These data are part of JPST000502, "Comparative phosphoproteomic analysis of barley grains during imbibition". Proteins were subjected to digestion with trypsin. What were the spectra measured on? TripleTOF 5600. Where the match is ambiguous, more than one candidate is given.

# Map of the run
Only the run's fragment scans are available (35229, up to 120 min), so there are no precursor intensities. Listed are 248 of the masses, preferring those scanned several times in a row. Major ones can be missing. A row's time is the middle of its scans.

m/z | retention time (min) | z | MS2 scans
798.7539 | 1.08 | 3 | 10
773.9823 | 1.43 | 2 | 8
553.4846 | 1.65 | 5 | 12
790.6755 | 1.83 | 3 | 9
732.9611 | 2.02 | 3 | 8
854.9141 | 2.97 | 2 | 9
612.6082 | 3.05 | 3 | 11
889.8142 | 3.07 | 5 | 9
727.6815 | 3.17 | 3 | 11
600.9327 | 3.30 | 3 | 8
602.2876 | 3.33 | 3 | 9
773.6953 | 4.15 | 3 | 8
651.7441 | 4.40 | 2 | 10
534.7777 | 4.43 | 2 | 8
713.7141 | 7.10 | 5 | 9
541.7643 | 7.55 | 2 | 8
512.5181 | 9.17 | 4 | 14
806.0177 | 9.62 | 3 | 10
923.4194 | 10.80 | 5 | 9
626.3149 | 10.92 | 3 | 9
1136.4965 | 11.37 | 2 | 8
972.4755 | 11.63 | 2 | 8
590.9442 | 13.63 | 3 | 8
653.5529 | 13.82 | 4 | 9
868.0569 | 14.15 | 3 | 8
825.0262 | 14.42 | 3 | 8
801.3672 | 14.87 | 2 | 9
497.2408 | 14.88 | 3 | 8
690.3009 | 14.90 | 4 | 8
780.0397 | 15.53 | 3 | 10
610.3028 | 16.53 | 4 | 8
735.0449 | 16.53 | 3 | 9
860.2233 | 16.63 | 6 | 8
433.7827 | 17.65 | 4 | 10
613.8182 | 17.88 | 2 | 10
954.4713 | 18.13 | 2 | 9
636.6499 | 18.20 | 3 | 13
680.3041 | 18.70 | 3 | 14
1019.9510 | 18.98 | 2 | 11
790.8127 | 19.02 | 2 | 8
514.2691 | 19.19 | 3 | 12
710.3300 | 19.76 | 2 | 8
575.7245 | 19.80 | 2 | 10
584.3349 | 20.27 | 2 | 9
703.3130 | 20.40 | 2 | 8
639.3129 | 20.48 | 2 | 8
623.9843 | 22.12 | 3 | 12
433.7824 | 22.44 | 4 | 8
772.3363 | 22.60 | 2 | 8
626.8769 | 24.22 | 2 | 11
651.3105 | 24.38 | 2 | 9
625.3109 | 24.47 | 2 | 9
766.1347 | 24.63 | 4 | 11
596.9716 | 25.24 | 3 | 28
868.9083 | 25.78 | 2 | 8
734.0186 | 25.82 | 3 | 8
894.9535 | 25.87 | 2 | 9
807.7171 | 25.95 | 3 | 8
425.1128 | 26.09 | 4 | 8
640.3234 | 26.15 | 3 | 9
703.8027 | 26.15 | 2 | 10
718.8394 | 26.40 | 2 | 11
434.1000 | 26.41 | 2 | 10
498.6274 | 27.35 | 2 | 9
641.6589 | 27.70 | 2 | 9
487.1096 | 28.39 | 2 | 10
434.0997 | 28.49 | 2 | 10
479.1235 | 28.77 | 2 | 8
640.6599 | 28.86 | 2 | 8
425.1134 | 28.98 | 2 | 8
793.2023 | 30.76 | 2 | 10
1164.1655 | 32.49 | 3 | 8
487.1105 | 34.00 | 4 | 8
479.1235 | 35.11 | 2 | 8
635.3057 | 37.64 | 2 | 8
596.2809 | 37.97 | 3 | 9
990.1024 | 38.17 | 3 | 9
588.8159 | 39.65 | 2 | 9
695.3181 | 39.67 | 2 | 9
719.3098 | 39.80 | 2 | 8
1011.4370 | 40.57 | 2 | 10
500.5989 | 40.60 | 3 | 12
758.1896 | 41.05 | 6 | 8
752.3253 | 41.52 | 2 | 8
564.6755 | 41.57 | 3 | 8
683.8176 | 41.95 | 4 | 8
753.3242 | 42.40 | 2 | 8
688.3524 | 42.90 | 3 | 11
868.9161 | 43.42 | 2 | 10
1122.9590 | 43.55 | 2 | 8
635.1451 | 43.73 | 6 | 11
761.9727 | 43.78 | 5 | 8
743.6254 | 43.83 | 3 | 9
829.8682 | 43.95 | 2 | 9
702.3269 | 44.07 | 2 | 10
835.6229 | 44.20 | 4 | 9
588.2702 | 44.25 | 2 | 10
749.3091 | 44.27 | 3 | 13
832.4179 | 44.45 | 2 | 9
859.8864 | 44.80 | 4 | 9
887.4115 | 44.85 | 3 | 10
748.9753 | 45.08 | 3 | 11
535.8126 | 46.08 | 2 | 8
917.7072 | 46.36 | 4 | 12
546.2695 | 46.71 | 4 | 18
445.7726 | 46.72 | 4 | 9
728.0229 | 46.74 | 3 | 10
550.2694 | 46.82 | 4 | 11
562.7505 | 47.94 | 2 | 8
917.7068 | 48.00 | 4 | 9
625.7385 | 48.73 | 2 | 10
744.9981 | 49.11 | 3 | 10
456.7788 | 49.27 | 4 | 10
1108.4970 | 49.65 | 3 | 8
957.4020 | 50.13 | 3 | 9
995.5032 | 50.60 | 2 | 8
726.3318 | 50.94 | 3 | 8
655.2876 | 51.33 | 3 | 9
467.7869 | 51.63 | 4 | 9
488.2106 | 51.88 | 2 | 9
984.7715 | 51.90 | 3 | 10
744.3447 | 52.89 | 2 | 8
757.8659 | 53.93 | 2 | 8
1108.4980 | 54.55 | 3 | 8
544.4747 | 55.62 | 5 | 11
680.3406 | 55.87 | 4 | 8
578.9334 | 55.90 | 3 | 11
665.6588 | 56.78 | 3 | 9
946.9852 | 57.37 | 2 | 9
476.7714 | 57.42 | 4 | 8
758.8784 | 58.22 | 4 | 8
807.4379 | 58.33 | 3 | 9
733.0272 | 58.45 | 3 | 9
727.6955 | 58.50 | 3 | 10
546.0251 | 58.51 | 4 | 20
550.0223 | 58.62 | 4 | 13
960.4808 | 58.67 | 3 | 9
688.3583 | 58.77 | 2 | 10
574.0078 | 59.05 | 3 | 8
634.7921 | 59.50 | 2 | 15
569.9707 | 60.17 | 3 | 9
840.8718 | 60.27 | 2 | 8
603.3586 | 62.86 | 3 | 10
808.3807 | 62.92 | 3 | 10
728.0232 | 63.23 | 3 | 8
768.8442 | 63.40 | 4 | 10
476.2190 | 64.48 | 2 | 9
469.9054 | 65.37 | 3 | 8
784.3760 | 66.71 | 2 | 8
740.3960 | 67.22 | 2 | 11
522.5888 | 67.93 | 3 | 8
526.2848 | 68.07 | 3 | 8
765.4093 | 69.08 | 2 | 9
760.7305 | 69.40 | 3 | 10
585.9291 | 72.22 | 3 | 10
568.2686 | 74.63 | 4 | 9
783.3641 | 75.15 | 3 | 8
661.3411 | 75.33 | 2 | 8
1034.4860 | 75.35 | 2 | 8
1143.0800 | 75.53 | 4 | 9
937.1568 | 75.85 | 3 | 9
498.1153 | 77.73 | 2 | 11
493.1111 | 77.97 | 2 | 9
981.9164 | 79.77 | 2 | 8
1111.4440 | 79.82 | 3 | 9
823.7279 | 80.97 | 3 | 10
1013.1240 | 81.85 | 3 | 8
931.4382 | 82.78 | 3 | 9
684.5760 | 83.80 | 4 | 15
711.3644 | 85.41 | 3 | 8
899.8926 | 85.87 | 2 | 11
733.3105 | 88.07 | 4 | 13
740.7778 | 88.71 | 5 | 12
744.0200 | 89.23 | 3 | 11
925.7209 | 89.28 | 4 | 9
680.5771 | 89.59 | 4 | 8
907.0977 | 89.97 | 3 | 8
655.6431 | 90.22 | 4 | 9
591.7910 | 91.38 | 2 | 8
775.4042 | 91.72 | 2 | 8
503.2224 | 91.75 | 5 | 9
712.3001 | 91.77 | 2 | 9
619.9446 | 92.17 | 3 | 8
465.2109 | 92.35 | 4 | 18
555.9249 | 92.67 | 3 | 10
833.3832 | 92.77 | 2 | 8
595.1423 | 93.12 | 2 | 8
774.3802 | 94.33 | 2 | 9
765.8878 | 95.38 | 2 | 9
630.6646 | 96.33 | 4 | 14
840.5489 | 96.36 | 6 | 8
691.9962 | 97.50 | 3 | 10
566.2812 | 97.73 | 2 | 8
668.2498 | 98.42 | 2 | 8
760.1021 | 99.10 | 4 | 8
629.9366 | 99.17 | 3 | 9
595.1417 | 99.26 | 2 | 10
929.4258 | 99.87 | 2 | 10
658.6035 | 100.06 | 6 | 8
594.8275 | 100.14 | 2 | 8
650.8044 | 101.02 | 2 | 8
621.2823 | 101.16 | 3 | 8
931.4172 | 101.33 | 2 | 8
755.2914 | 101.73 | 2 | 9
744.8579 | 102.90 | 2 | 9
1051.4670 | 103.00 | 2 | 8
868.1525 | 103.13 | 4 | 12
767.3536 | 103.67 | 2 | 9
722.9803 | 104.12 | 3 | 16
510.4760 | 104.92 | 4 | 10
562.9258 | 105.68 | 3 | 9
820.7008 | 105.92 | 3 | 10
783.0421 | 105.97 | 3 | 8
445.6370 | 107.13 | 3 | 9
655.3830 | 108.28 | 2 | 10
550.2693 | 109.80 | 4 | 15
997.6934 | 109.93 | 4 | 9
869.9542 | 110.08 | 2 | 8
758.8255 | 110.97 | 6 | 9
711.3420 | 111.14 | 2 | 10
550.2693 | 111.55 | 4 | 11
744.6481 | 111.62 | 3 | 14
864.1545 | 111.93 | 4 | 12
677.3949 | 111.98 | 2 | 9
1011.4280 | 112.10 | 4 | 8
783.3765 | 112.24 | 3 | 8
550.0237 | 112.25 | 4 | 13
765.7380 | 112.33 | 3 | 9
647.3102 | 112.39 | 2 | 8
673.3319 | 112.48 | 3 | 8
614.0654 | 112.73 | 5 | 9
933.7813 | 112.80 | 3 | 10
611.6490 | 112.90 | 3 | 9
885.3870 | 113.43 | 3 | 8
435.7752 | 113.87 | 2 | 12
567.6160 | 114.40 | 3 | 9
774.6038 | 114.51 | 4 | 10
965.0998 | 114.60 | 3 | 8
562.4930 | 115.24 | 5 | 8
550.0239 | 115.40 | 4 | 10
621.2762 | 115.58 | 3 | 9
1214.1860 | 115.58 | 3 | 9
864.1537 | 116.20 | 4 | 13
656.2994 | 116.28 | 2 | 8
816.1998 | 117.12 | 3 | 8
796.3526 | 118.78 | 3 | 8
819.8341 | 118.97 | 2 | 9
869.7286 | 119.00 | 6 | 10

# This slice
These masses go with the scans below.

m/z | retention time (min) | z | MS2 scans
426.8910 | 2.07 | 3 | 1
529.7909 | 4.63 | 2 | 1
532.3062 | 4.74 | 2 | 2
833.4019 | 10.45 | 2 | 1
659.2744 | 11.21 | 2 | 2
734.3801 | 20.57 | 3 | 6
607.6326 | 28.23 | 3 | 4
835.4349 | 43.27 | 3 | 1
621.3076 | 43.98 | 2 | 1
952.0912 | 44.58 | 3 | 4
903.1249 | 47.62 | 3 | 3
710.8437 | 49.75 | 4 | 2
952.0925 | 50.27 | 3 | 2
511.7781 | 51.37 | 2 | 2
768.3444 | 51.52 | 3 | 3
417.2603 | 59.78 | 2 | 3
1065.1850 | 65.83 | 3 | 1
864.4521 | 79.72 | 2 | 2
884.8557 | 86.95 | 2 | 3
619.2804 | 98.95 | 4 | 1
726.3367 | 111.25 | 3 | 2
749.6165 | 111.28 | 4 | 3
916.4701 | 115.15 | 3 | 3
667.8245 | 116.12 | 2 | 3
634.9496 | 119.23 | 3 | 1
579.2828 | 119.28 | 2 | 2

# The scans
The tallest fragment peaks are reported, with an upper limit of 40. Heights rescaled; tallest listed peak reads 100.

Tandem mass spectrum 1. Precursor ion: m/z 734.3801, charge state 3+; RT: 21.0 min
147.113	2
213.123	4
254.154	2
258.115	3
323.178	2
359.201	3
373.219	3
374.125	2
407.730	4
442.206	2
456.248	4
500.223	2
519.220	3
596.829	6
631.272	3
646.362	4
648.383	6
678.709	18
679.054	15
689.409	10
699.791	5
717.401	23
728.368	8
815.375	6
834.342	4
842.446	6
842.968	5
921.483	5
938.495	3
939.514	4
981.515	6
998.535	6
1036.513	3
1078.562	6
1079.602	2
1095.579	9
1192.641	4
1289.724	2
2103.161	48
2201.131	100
Interpretation: S(ph)PPRPSLPPPPPIGSSRPER
Conf.: 90%
Labelled peaks: 717.401 b7-H3PO4, 678.709 y19+++, 1095.579 y10, 728.368 precursor-H2O+++, 648.383 internal PPRPSL, 1078.562 y10-NH3, 981.515 y9-NH3, 998.535 y9, 596.829 y11++, 815.375 b7, 407.730 b8-H3PO4++, 646.362 y18+++, 1192.641 y11, 359.201 b7-H3PO4++

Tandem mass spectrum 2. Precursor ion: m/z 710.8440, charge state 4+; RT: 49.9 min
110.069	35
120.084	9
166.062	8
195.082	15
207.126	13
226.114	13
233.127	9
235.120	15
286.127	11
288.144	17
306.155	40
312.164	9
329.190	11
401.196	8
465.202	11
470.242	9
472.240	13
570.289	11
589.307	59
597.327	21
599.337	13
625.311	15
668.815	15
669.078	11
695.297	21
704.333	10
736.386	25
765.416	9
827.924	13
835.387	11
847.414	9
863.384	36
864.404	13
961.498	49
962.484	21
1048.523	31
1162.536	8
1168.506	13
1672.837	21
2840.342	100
Interpretation: APHPS(ph)PPVPHAPLGYGHSPQFPYPGR
Conf.: 90%
Labelled peaks: 2840.342 precursor, 589.307 y5, 961.498 y8, 306.155 b3, 863.384 b8, 110.069 immonium H, 1048.523 y9, 736.386 y6, 1672.837 y15, 288.144 b3-H2O, 625.311 internal PLGYGH, 235.120 internal PH, 472.240 b5-H3PO4, 827.924 y15-H2O++, 207.126 internal PH-CO, 329.190 y3, 835.387 a8, 120.084 immonium F, 312.164 y3-NH3, 470.242 internal PQFP, 765.416 b8-H3PO4, 847.414 y7-NH3

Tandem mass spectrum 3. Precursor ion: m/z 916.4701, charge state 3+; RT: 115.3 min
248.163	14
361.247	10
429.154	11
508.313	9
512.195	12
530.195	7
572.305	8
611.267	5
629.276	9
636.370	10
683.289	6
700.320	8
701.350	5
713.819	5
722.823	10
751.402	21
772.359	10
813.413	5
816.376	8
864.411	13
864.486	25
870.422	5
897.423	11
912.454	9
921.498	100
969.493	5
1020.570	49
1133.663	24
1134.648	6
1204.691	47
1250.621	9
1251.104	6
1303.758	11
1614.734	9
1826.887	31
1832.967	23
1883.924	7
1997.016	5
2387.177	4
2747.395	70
Interpretation: KQESVEDVPC(cam)GNTVALVGLDQFITK
Conf.: 99%
Labelled peaks: 921.498 y8, 2747.395 precursor, 1020.570 y9, 1204.691 y11, 1826.887 b17, 864.486 y7, 1133.663 y10, 1832.967 y17, 751.402 y6, 248.163 y2, 864.411 b16++, 1303.758 y12, 897.423 b8-H2O, 429.154 internal PC(cam)GN, 772.359 b14++, 722.823 b13++, 636.370 y5, 361.247 y3, 508.313 y4, 629.276 internal PC(cam)GNTV, 1250.621 b23++, 1614.734 b15, 816.376 b7, 572.305 b5, 1883.924 b18, 1997.016 b19, 713.819 b13-H2O++, 701.350 b6, 2387.177 b22

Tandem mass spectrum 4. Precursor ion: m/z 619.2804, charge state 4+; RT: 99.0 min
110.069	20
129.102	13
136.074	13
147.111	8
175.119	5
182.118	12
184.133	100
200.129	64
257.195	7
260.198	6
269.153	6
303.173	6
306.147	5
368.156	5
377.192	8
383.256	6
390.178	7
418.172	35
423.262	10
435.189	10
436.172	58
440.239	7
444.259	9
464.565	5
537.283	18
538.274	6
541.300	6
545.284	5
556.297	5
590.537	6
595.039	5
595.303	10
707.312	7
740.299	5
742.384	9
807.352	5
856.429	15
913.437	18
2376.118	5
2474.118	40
Interpretation: KKPS(ph)GGSHGGKDESEGGGFGDYLK
Conf.: 30%
Also possible: KKPSGGS(ph)HGGKDESEGGGFGDYLK (confidence 30%); KKPSGGSHGGKDES(ph)EGGGFGDYLK (confidence 25%)
The peaks do not settle the modification site.
Labelled peaks (first sequence): 110.069 immonium H, 913.437 y9, 856.429 y8, 136.074 immonium Y, 129.102 b2++, 423.262 y3, 595.303 y5, 742.384 y6, 147.111 y1, 257.195 b2, 260.198 y2

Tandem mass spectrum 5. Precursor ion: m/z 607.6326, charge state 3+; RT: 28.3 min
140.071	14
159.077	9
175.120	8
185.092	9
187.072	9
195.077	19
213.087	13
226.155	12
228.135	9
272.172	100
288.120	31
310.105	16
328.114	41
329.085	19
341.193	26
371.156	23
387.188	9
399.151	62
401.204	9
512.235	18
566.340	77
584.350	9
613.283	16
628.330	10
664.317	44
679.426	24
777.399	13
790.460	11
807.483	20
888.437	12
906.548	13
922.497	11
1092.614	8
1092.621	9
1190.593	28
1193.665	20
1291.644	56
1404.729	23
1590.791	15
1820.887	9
Interpretation: ETDALTGEVQLPKS(ph)PR
Conf.: 99%
Labelled peaks: 272.172 y2, 566.340 y5-H3PO4, 399.151 b4-H2O, 1291.644 y11, 664.317 y5, 328.114 b3-H2O, 288.120 internal TDA, 1190.593 y10, 341.193 y3-H3PO4, 679.426 y6-H3PO4, 1404.729 y12, 1193.665 y11-H3PO4, 807.483 y7-H3PO4, 512.235 b5-H2O, 613.283 b6-H2O, 1590.791 y14, 906.548 y8-H3PO4, 777.399 y6, 213.087 b2-H2O, 226.155 internal PK, 888.437 y7-NH3, 187.072 internal DA, 228.135 internal VQ, 401.204 internal TDAL, 159.077 internal TG, 1820.887 precursor, 387.188 internal TGEV, 175.120 y1, 1092.614 y10-H3PO4

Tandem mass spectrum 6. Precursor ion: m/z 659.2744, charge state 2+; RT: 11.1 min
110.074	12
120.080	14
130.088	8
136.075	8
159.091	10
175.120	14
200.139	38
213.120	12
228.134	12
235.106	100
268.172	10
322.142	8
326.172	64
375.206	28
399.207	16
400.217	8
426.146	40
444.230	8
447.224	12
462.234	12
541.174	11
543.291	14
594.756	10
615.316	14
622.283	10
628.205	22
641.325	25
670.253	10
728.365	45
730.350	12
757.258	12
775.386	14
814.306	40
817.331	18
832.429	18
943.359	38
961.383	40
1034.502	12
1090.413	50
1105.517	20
Interpretation: NLFSVSDC(gsh)K
Conf.: 85%
Also possible: none of these (confidence 15%)
Labelled peaks: 1090.413 y7, 200.139 a2, 943.359 y6, 375.206 b3, 120.080 immonium F, 543.291 b5-H2O, 757.258 y4, 462.234 b4, 228.134 b2, 130.088 y1-NH3, 444.230 b4-H2O

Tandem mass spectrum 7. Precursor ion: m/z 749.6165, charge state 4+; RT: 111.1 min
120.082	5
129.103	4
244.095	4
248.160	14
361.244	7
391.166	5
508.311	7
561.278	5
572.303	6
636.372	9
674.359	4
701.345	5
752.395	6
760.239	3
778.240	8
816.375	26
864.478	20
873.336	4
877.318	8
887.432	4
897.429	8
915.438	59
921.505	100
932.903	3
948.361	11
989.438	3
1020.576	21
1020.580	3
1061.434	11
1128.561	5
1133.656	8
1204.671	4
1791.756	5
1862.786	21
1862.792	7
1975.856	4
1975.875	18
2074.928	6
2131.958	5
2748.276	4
Relative to scan 3, the neutral mass is about 248.05 Da heavier. Shared peaks include scan 3's y2, y3, y4, y5, y7, y8, y9 and y10. Moved by the same mass: scan 3's b15 to 1862.792, b17 to 2074.928, b18 to 2131.958.
Interpretation: KQESVEDVPC(gsh)GNTVALVGLDQFITK
Conf.: 80%
Also possible: none of these (confidence 20%)
Labelled peaks: 921.505 y8, 915.438 b8, 816.375 b7, 1020.576 y9, 864.478 y7, 1975.875 b16, 248.160 y2, 636.372 y5, 1133.656 y10, 877.318 internal PC(gsh)GNTV, 897.429 b8-H2O, 508.311 y4, 361.244 y3, 1862.792 b15, 572.303 b5, 2074.928 b17, 701.345 b6, 2131.958 b18, 1791.756 b14, 120.082 immonium F, 2748.276 b23, 129.103 y1-H2O

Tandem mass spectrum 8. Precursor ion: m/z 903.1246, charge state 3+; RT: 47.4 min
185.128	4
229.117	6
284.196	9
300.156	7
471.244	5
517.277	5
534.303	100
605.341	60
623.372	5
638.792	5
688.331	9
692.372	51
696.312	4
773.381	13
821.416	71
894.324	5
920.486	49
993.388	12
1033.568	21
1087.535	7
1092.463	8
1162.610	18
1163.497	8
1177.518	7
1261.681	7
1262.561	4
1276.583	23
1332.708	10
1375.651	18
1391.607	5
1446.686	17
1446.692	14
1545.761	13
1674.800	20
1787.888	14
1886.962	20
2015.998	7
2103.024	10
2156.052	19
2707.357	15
Interpretation: ALVPLESS(ph)ADNVVAVELVESAPVYR
Conf.: 50%
Also possible: ALVPLES(ph)SADNVVAVELVESAPVYR (confidence 50%)
The peaks do not settle the modification site.
Labelled peaks (first sequence): 534.303 y4, 821.416 y7, 605.341 y5, 692.372 y6, 920.486 y8, 1276.583 b12, 1033.568 y9, 1674.800 b16, 1886.962 b18, 2156.052 b21-H2O, 1375.651 b13, 1162.610 y10, 1446.686 b14, 2707.357 precursor, 1787.888 b17, 1545.761 b15, 2103.024 b20, 1332.708 y12, 284.196 b3, 1177.518 b11, 1261.681 y11, 300.156 internal AVE, 2015.998 b19, 229.117 internal VE, 517.277 y4-NH3, 623.372 b6, 471.244 internal ELVE, 185.128 b2

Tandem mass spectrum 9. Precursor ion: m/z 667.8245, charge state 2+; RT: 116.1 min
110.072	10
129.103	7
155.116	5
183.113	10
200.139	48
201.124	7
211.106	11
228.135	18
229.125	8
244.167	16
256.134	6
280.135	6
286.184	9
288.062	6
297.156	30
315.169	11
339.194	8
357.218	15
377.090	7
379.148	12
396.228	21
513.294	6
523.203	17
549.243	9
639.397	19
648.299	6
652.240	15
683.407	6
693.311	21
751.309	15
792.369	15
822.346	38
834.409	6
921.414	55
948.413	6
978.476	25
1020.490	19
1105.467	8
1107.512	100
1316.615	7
Interpretation: NISVVAVC(gsh)PK
Conf.: 90%
Labelled peaks: 1107.512 y8, 921.414 y6, 200.139 a2, 822.346 y5, 297.156 b3-H2O, 396.228 b4-H2O, 1020.490 y7, 228.135 b2, 244.167 y2, 652.240 y3, 751.309 y4, 211.106 b2-NH3, 315.169 b3, 183.113 internal IS-H2O, 129.103 y1-H2O, 201.124 internal IS, 513.294 b5, 683.407 b7

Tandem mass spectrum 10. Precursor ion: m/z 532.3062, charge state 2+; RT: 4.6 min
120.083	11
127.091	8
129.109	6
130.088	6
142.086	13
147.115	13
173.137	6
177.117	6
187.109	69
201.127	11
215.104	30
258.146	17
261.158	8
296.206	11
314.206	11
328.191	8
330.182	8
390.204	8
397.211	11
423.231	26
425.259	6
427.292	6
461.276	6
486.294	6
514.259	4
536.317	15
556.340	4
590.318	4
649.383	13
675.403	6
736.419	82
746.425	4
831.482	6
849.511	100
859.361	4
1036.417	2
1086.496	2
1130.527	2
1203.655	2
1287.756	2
Interpretation: DVISLIFEK
Conf.: 99%
Labelled peaks: 849.511 y7, 736.419 y6, 187.109 a2, 215.104 b2, 423.231 y3, 258.146 y2-H2O, 536.317 y4, 147.115 y1, 649.383 y5, 120.083 immonium F, 397.211 b4-H2O, 328.191 b3, 390.204 internal IFE, 130.088 y1-NH3, 425.259 y7++, 427.292 internal ISLI, 461.276 internal SLIF, 831.482 y7-H2O

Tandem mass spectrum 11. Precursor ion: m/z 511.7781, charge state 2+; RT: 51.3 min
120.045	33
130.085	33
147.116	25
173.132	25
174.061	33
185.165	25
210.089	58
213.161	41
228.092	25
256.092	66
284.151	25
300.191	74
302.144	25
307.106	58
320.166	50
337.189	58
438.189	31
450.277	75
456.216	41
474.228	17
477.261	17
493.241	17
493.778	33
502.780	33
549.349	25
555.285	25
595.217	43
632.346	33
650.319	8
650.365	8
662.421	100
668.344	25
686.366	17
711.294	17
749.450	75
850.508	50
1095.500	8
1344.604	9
Interpretation: DGTSLVLW(kyn)K
Conf.: 90%
Labelled peaks: 662.421 y5, 450.277 y3, 749.450 y6, 300.191 internal SLV, 256.092 b3-H2O, 337.189 y2, 850.508 y7, 320.166 y2-NH3, 213.161 internal LV, 456.216 b5-H2O, 130.085 y1-NH3, 502.780 precursor-H2O++, 147.116 y1, 185.165 internal LV-CO, 549.349 y4, 555.285 b6-H2O, 474.228 b5, 686.366 b7

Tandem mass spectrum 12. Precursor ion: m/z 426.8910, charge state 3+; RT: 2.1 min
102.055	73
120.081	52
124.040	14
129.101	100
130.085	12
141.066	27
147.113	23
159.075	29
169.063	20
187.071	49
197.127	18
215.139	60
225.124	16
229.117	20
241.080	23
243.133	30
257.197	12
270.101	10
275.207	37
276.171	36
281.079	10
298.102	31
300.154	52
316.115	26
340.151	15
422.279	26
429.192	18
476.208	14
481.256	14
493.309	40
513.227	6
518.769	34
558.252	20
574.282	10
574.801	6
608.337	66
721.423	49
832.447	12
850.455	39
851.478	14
Interpretation: LEGEELDAFKK
Conf.: 99%
Labelled peaks: 129.101 y1-H2O, 102.055 immonium E, 608.337 y5, 215.139 a2, 120.081 immonium F, 300.154 b3, 187.071 internal EG, 721.423 y6, 493.309 y4, 850.455 y7, 275.207 y2, 276.171 internal FK, 518.769 y9++, 298.102 internal EGE-H2O, 243.133 b2, 159.075 internal EG-CO, 316.115 internal EGE, 422.279 y3, 147.113 y1, 229.117 internal LD, 429.192 b4, 225.124 b2-H2O, 481.256 y8-H2O++, 257.197 y2-H2O, 130.085 y1-NH3, 832.447 y7-H2O, 574.282 y10-H2O++

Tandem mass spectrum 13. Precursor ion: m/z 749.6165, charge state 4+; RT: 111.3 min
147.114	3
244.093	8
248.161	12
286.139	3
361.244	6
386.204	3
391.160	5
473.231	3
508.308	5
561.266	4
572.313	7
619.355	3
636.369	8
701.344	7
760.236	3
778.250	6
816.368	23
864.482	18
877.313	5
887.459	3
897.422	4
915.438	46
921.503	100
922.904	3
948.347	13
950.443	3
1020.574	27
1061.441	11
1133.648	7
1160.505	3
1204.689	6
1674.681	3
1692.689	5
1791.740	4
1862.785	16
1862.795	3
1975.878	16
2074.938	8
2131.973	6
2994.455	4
Compared with scan 3, this peptide measures about 248.05 Da heavier. Shared peaks include that scan's y3, y4, y5, y7, y8, y9, y10 and y11. Moved by the same mass: that scan's b15 to 1862.785, b17 to 2074.938, b18 to 2131.973.
Interpretation: KQESVEDVPC(gsh)GNTVALVGLDQFITK
Conf.: 85%
Also possible: none of these (confidence 15%)
Labelled peaks: 921.503 y8, 915.438 b8, 1020.574 y9, 816.368 b7, 864.482 y7, 1862.785 b15, 1975.878 b16, 248.161 y2, 244.093 internal DQ, 636.369 y5, 2074.938 b17, 701.344 b6, 1133.648 y10, 572.313 b5, 2131.973 b18, 1204.689 y11, 778.250 internal PC(gsh)GNT, 361.244 y3, 877.313 internal PC(gsh)GNTV, 508.308 y4, 391.160 internal DQF, 1692.689 b13, 897.422 b8-H2O, 1791.740 b14, 386.204 b3, 1674.681 b13-H2O, 922.904 b15-H2O++, 619.355 y5-NH3, 147.114 y1, 286.139 internal GLD, 473.231 b4

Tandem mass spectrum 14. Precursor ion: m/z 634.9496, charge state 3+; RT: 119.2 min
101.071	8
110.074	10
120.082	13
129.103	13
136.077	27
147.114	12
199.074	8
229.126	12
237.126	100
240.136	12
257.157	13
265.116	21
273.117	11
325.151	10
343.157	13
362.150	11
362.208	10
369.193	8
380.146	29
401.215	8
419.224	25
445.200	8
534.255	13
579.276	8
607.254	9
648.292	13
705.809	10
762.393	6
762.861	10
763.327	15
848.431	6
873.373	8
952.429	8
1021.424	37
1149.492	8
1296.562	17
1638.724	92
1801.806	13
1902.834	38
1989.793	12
Interpretation: TYDLNFKEEN(deam)NDGSQK
Conf.: 90%
Also possible: TYDLNFKEENN(deam)DGSQK (confidence 10%)
The peaks do not settle the modification site.
Labelled peaks (first sequence): 237.126 a2, 1638.724 y14, 1902.834 precursor, 1021.424 y9, 380.146 b3, 136.077 immonium Y, 419.224 y4, 265.116 b2, 1296.562 y11, 763.327 y7, 120.082 immonium F, 129.103 y1-H2O, 534.255 y5, 648.292 y6, 1801.806 y15, 147.114 y1, 273.117 internal GSQ, 362.208 y3, 705.809 y12++, 101.071 immonium Q, 401.215 y4-H2O, 1149.492 y10

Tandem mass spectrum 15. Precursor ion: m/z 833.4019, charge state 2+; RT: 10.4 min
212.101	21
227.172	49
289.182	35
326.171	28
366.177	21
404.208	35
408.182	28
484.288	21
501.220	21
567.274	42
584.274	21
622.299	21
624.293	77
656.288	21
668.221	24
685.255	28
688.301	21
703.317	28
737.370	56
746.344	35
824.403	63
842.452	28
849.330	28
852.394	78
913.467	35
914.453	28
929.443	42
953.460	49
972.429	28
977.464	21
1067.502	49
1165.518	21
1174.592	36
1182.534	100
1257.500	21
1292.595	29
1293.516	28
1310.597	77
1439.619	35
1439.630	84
Interpretation: LLEQDNTDLGYDAAK
Conf.: 99%
Labelled peaks: 1182.534 y11, 1439.630 y13, 852.394 y8, 1310.597 y12, 624.293 y6, 824.403 precursor-H2O++, 737.370 y7, 953.460 y9, 227.172 b2, 1067.502 y10, 567.274 y5, 289.182 y3, 404.208 y4, 1292.595 y12-H2O, 1165.518 y11-NH3

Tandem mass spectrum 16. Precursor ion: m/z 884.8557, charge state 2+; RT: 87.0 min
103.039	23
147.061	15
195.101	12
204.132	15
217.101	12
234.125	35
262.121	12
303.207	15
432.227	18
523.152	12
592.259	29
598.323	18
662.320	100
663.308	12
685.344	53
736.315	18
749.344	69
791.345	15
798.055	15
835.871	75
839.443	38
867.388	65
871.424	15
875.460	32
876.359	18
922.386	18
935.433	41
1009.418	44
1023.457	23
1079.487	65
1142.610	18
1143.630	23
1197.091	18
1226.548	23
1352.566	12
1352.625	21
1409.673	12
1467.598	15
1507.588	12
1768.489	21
Interpretation: NFGGS(ph)FGSWSPDM(ox)VGK
Conf.: 99%
Labelled peaks: 662.320 y6, 835.871 precursor-H3PO4++, 749.344 y7, 1079.487 y10, 1009.418 b10-H3PO4, 935.433 y8, 234.125 a2, 592.259 b6-H3PO4, 1226.548 y11, 922.386 b9-H3PO4, 432.227 y4-H2O, 598.323 y6-CH4SO, 736.315 b8-H3PO4, 876.359 precursor-NH3++, 204.132 y2, 303.207 y3, 1467.598 b14-H3PO4, 1507.588 y14, 262.121 b2

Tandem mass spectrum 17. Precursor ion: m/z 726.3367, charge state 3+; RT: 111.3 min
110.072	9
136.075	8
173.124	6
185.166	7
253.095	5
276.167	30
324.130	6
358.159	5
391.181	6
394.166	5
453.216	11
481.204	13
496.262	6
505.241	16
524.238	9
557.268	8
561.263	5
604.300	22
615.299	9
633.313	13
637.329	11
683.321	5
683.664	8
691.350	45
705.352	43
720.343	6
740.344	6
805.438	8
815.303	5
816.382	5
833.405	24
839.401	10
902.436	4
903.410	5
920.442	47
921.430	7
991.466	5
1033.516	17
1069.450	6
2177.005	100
Interpretation: SLHDALC(gsh)VLSQTVNDTR
Conf.: 60%
Also possible: none of these (confidence 40%)
Labelled peaks: 2177.005 precursor, 920.442 y8, 705.352 y6, 276.167 y2, 833.405 y7, 604.300 y5, 1033.516 y9, 505.241 y4, 453.216 b4, 637.329 b6, 524.238 b5, 110.072 immonium H, 324.130 internal HDA, 720.343 precursor-H2O+++, 903.410 y8-NH3, 253.095 internal HD, 816.382 y7-NH3, 902.436 y8-H2O

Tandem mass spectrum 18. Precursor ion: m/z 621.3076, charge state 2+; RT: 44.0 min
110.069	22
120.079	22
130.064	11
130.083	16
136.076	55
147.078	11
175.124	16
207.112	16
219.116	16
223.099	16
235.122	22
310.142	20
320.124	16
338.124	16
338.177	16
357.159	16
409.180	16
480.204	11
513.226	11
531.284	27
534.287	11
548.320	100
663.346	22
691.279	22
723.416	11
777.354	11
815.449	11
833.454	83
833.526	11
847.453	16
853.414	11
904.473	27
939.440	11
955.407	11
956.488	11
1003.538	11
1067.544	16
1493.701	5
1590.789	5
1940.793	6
Interpretation: SSYAGLDPLYR
Conf.: 80%
Also possible: none of these (confidence 20%)
Labelled peaks: 548.320 y4, 833.454 y7, 136.076 immonium Y, 531.284 y4-NH3, 904.473 y8, 663.346 y5, 310.142 a3, 320.124 b3-H2O, 338.177 y2, 409.180 b4, 1067.544 y9, 147.078 a2, 534.287 y9++, 815.449 y7-H2O

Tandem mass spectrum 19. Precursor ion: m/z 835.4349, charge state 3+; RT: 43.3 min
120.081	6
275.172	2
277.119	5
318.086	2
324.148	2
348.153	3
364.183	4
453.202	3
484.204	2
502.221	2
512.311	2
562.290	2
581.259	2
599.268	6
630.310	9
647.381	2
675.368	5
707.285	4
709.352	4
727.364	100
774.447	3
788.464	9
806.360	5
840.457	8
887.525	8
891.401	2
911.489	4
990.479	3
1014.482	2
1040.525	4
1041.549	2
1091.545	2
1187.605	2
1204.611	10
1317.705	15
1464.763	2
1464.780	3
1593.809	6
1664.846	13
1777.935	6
Interpretation: LIGVEYIVSDDIFEALPPEEQK
Conf.: 99%
Labelled peaks: 727.364 y6, 1317.705 b12, 1664.846 b15, 1204.611 b11, 630.310 y5, 788.464 b7, 887.525 b8, 840.457 y7, 1777.935 b16, 120.081 immonium F, 1593.809 b14, 277.119 internal FE, 675.368 b6, 911.489 y8, 364.183 y6++, 1040.525 y9, 709.352 y6-H2O, 453.202 internal PPEE, 581.259 internal PPEEQ, 275.172 y2, 1464.763 b13, 1187.605 y10, 512.311 b5, 647.381 a6, 484.204 internal PEEQ

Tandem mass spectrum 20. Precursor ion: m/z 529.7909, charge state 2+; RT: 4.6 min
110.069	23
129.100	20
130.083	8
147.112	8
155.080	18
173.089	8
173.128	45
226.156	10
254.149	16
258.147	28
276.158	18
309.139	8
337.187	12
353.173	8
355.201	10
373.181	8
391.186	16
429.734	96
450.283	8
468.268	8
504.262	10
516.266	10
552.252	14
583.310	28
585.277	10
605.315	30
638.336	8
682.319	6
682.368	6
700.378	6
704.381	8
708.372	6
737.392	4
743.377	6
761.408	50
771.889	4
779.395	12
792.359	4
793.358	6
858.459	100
Interpretation: SLPGVTIDEK
Conf.: 99%
Labelled peaks: 858.459 y8, 429.734 y8++, 761.408 y7, 173.128 a2, 605.315 y5, 258.147 y2-H2O, 583.310 internal PGVTID, 276.158 y2, 155.080 internal PG, 254.149 internal PGV, 391.186 y3, 337.187 b4-H2O, 355.201 b4, 504.262 y4, 147.112 y1, 704.381 y6

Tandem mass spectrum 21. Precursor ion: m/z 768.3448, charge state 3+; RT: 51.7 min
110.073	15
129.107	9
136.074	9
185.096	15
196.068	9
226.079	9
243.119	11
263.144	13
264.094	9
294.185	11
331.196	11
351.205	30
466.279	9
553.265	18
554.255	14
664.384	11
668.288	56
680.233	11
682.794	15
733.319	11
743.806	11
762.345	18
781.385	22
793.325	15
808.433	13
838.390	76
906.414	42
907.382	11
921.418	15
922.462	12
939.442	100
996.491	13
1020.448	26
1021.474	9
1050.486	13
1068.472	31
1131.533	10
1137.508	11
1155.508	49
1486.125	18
Interpretation: GSS(ph)PDRIINQSETGLDSDGFK
Conf.: 80%
Also possible: GS(ph)SPDRIINQSETGLDSDGFK (confidence 15%)
The peaks do not settle the modification site.
Labelled peaks (first sequence): 939.442 y9, 838.390 y8, 668.288 y6, 1155.508 y11, 906.414 b8, 1068.472 y10, 351.205 y3, 1020.448 b9, 781.385 y7, 553.265 y5, 762.345 precursor-H2O+++, 682.794 b12++, 793.325 b7, 921.418 y9-H2O, 808.433 b8-H3PO4, 996.491 y18++, 1050.486 y10-H2O, 922.462 b9-H3PO4, 294.185 y2, 680.233 b6, 733.319 b13++, 1137.508 y11-H2O

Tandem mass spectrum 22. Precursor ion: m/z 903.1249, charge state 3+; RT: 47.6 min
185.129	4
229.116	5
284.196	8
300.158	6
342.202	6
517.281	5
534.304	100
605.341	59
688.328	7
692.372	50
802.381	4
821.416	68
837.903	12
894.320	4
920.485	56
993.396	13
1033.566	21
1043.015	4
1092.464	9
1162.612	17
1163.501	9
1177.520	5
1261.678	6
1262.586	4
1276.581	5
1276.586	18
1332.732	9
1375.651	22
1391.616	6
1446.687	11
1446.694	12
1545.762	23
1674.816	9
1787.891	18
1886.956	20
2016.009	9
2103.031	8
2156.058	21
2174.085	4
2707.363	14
Interpretation: ALVPLES(ph)SADNVVAVELVESAPVYR
Conf.: 50%
Also possible: ALVPLESS(ph)ADNVVAVELVESAPVYR (confidence 45%)
The peaks do not settle the modification site.
Labelled peaks (first sequence): 534.304 y4, 821.416 y7, 605.341 y5, 920.485 y8, 692.372 y6, 1545.762 b15, 1375.651 b13, 1033.566 y9, 2156.058 b21-H2O, 1886.956 b18, 1787.891 b17, 1162.612 y10, 2707.363 precursor, 1446.687 b14, 1674.816 b16, 2016.009 b19, 1332.732 y12, 2103.031 b20, 284.196 b3, 300.158 internal AVE, 1261.678 y11, 342.202 internal VEL, 1276.581 b12, 517.281 y9++, 1177.520 b11, 185.129 b2, 2174.085 b21, 1043.015 y19++

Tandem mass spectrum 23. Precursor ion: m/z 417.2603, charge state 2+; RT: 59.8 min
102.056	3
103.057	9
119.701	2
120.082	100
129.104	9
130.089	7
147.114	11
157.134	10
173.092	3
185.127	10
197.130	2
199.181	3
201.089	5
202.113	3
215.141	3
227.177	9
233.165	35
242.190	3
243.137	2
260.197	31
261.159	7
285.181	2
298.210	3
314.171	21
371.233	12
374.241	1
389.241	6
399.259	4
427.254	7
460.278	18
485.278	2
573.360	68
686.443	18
Interpretation: FLALEIK
Conf.: 70%
Also possible: none of these (confidence 30%)
Labelled peaks: 120.082 immonium F, 573.360 y5, 233.165 a2, 260.197 y2, 314.171 internal ALE, 686.443 y6, 371.233 y3-H2O, 147.114 y1, 157.134 internal LA-CO, 185.127 internal LA, 129.104 y1-H2O, 427.254 internal LALE, 261.159 b2, 130.089 y1-NH3, 389.241 y3, 102.056 immonium E, 298.210 internal LAL

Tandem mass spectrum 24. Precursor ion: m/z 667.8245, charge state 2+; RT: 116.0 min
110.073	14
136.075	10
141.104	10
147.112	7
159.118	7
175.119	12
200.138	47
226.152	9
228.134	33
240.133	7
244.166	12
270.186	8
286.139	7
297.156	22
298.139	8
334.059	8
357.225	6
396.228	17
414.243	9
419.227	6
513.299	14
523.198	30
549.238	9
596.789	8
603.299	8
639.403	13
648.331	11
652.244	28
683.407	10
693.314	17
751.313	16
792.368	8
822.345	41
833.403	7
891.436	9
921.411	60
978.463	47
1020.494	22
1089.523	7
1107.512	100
The same precursor as scan 9 and at about the same time. Recurring here: that scan's b7, y2, y3, y4, y5, y6, y7 and y8.
Interpretation: NISVVAVC(gsh)PK
Conf.: 90%
Labelled peaks: 1107.512 y8, 921.411 y6, 200.138 a2, 822.345 y5, 228.134 b2, 652.244 y3, 1020.494 y7, 297.156 b3-H2O, 396.228 b4-H2O, 751.313 y4, 513.299 b5, 244.166 y2, 683.407 b7, 414.243 b4, 298.139 b3-NH3, 147.112 y1, 1089.523 y8-H2O

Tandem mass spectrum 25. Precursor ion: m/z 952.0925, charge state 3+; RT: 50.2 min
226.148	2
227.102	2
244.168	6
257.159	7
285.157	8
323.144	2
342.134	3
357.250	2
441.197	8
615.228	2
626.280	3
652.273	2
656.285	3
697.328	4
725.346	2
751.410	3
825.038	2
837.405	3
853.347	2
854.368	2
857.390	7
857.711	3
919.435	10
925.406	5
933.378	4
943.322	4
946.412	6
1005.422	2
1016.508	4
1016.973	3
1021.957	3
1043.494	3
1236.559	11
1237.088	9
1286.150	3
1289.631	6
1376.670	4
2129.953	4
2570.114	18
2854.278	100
Interpretation: VGQPDEVSFS(ph)GASHSPNVYSQEDLPK
Conf.: 40%
Also possible: VGQPDEVSFSGAS(ph)HSPNVYSQEDLPK (confidence 35%); VGQPDEVS(ph)FSGASHSPNVYSQEDLPK (confidence 10%); VGQPDEVSFSGASHS(ph)PNVYSQEDLPK (confidence 5%)
The peaks do not settle the modification site.
Labelled peaks (first sequence): 2854.278 precursor, 2570.114 y23, 1236.559 y23-H3PO4++, 919.435 precursor-H3PO4+++, 285.157 b3, 441.197 internal PDEV, 257.159 a3, 946.412 precursor-NH3+++, 1289.631 y11, 244.168 y2, 1376.670 y12, 2129.953 y19, 626.280 b6, 1021.957 y18++, 725.346 b7, 357.250 y3

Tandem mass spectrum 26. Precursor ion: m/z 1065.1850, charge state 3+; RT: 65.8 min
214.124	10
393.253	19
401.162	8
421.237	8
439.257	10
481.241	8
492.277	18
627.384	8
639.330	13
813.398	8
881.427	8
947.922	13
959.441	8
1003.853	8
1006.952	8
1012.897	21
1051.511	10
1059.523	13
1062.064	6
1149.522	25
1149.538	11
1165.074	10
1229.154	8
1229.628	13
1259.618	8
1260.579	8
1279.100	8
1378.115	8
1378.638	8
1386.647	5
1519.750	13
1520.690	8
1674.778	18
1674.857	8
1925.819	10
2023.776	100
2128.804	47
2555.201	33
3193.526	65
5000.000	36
Interpretation: EPIVAEPEPEPAM(ox)IPVTVEPEES(ph)PRAVGK
Conf.: 90%
Labelled peaks: 3193.526 precursor, 2555.201 y23, 492.277 b5-H2O, 1674.778 y15, 639.330 b6, 1059.523 precursor-NH3+++, 1519.750 b14, 1149.538 y10, 1165.074 y21++, 439.257 b4, 959.441 y17-NH3++, 421.237 b4-H2O, 627.384 y6, 1259.618 b12, 1260.579 y11-H2O

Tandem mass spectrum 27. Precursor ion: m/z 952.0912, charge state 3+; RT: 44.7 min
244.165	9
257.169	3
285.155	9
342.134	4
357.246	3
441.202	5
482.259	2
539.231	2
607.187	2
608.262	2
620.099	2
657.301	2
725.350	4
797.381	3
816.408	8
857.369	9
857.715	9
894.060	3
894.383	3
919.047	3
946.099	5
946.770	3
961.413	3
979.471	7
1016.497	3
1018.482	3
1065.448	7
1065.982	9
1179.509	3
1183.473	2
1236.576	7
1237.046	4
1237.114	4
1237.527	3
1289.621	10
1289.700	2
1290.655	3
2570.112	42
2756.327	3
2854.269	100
Interpretation: VGQPDEVSFSGASHS(ph)PNVYSQEDLPK
Conf.: 50%
Also possible: VGQPDEVS(ph)FSGASHSPNVYSQEDLPK (confidence 15%); VGQPDEVSFSGAS(ph)HSPNVYSQEDLPK (confidence 15%); VGQPDEVSFS(ph)GASHSPNVYSQEDLPK (confidence 10%)
The peaks do not settle the modification site.
Labelled peaks (first sequence): 2570.112 y23, 1289.621 y11, 285.155 b3, 857.369 y23+++, 244.165 y2, 816.408 y7, 1236.576 y23-H3PO4++, 979.471 y8, 1065.448 y19++, 946.099 precursor-H2O+++, 725.350 b7, 1237.046 y22++, 357.246 y3, 1179.509 y21++, 1183.473 b22-NH3++, 608.262 b6-H2O

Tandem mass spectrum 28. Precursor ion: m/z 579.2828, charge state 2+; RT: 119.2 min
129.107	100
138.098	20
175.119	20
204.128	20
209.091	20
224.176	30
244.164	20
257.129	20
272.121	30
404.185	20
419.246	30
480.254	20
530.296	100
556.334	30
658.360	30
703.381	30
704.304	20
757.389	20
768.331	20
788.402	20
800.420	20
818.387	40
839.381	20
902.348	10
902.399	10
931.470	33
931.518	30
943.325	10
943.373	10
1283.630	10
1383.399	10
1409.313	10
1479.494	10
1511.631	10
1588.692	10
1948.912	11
Interpretation: no confident match

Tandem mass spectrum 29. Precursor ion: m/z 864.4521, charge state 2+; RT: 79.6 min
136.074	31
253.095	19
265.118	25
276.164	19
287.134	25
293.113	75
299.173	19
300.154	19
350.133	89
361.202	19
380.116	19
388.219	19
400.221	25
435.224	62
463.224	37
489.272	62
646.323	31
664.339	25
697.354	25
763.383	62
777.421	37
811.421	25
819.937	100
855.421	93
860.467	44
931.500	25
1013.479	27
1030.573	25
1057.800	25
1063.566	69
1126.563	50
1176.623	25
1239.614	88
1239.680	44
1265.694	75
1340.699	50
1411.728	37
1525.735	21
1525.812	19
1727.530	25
Interpretation: YEGLPSAHASLLTANLA
Conf.: 99%
Labelled peaks: 819.937 b16++, 855.421 b8, 350.133 b3, 1239.614 b12, 293.113 b2, 1265.694 y13, 435.224 a4, 489.272 y5, 763.383 b15++, 1340.699 b13, 1126.563 b11, 463.224 b4, 1411.728 b14, 136.074 immonium Y, 1013.479 b10, 287.134 internal TAN, 265.118 a2, 400.221 internal LTAN, 697.354 b14-H2O++, 811.421 b16-NH3++, 1525.735 b15, 299.173 y3-H2O, 300.154 y3-NH3, 388.219 y4

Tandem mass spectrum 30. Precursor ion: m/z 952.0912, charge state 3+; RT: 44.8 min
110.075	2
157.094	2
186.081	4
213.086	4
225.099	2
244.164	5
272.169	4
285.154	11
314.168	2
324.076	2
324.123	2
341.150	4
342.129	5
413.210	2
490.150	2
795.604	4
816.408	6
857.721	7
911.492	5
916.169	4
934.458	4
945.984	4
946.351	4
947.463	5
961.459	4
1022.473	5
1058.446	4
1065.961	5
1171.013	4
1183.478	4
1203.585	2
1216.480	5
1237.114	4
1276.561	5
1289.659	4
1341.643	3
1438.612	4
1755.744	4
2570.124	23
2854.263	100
Interpretation: VGQPDEVSFSGASHS(ph)PNVYSQEDLPK
Conf.: 35%
Also possible: VGQPDEVS(ph)FSGASHSPNVYSQEDLPK (confidence 5%); VGQPDEVSFS(ph)GASHSPNVYSQEDLPK (confidence 5%); VGQPDEVSFSGAS(ph)HSPNVYSQEDLPK (confidence 5%); none of these (confidence 50%)
The peaks do not settle the modification site.
Labelled peaks (first sequence): 2854.263 precursor, 2570.124 y23, 285.154 b3, 816.408 y7, 244.164 y2, 342.129 internal PDE, 1276.561 y23-H2O++, 961.459 y8-H2O, 1171.013 y21-NH3++, 1183.478 b22-NH3++, 1289.659 y11, 1438.612 y12-H2O

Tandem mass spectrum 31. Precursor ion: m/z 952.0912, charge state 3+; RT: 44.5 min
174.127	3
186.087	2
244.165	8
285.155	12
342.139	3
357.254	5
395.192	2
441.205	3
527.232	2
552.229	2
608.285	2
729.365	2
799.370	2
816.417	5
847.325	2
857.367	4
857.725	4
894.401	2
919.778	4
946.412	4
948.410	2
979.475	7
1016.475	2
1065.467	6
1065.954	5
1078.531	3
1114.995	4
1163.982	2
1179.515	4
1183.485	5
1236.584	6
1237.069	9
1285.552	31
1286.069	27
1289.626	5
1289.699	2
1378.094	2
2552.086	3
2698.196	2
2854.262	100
Interpretation: VGQPDEVSFSGASHS(ph)PNVYSQEDLPK
Conf.: 65%
Also possible: VGQPDEVSFSGAS(ph)HSPNVYSQEDLPK (confidence 15%); VGQPDEVSFS(ph)GASHSPNVYSQEDLPK (confidence 15%)
The peaks do not settle the modification site.
Labelled peaks (first sequence): 2854.262 precursor, 1285.552 y23++, 285.155 b3, 244.165 y2, 979.475 y8, 1065.467 y19++, 1236.584 y23-H3PO4++, 816.417 y7, 1289.626 y11, 357.254 y3, 1183.485 b22-NH3++, 857.367 y23+++, 946.412 precursor-NH3+++, 1179.515 y21++, 1114.995 y20++, 1078.531 y9, 2552.086 y23-H2O, 2698.196 y24, 186.087 internal GQ, 948.410 y17++, 1016.475 y19-H3PO4++, 1378.094 y25++, 729.365 y6, 799.370 y7-NH3

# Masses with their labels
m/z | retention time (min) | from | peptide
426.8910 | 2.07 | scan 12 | LEGEELDAFKK
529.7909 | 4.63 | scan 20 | SLPGVTIDEK
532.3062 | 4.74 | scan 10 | DVISLIFEK
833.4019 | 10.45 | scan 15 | LLEQDNTDLGYDAAK
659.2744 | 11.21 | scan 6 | NLFSVSDC(gsh)K
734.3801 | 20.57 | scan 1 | S(ph)PPRPSLPPPPPIGSSRPER
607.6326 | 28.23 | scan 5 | ETDALTGEVQLPKS(ph)PR
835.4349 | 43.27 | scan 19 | LIGVEYIVSDDIFEALPPEEQK
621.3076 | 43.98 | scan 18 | SSYAGLDPLYR (uncertain)
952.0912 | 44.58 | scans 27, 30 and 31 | VGQPDEVSFSGASHS(ph)PNVYSQEDLPK (site uncertain)
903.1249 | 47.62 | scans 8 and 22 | ALVPLES(ph)SADNVVAVELVESAPVYR (site uncertain)
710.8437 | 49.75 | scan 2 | APHPS(ph)PPVPHAPLGYGHSPQFPYPGR
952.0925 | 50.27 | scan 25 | VGQPDEVSFS(ph)GASHSPNVYSQEDLPK (site uncertain)
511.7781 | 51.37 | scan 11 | DGTSLVLW(kyn)K
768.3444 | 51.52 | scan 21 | GSS(ph)PDRIINQSETGLDSDGFK (site uncertain)
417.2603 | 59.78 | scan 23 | FLALEIK (uncertain)
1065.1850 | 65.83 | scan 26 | EPIVAEPEPEPAM(ox)IPVTVEPEES(ph)PRAVGK
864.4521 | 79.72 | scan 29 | YEGLPSAHASLLTANLA
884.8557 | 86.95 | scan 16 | NFGGS(ph)FGSWSPDM(ox)VGK
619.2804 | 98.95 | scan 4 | KKPS(ph)GGSHGGKDESEGGGFGDYLK (site uncertain)
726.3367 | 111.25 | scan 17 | SLHDALC(gsh)VLSQTVNDTR (uncertain)
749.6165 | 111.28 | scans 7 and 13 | KQESVEDVPC(gsh)GNTVALVGLDQFITK
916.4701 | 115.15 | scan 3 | KQESVEDVPC(cam)GNTVALVGLDQFITK
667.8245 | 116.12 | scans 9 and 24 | NISVVAVC(gsh)PK
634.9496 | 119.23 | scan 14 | TYDLNFKEEN(deam)NDGSQK (site uncertain)
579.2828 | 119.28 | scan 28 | unknown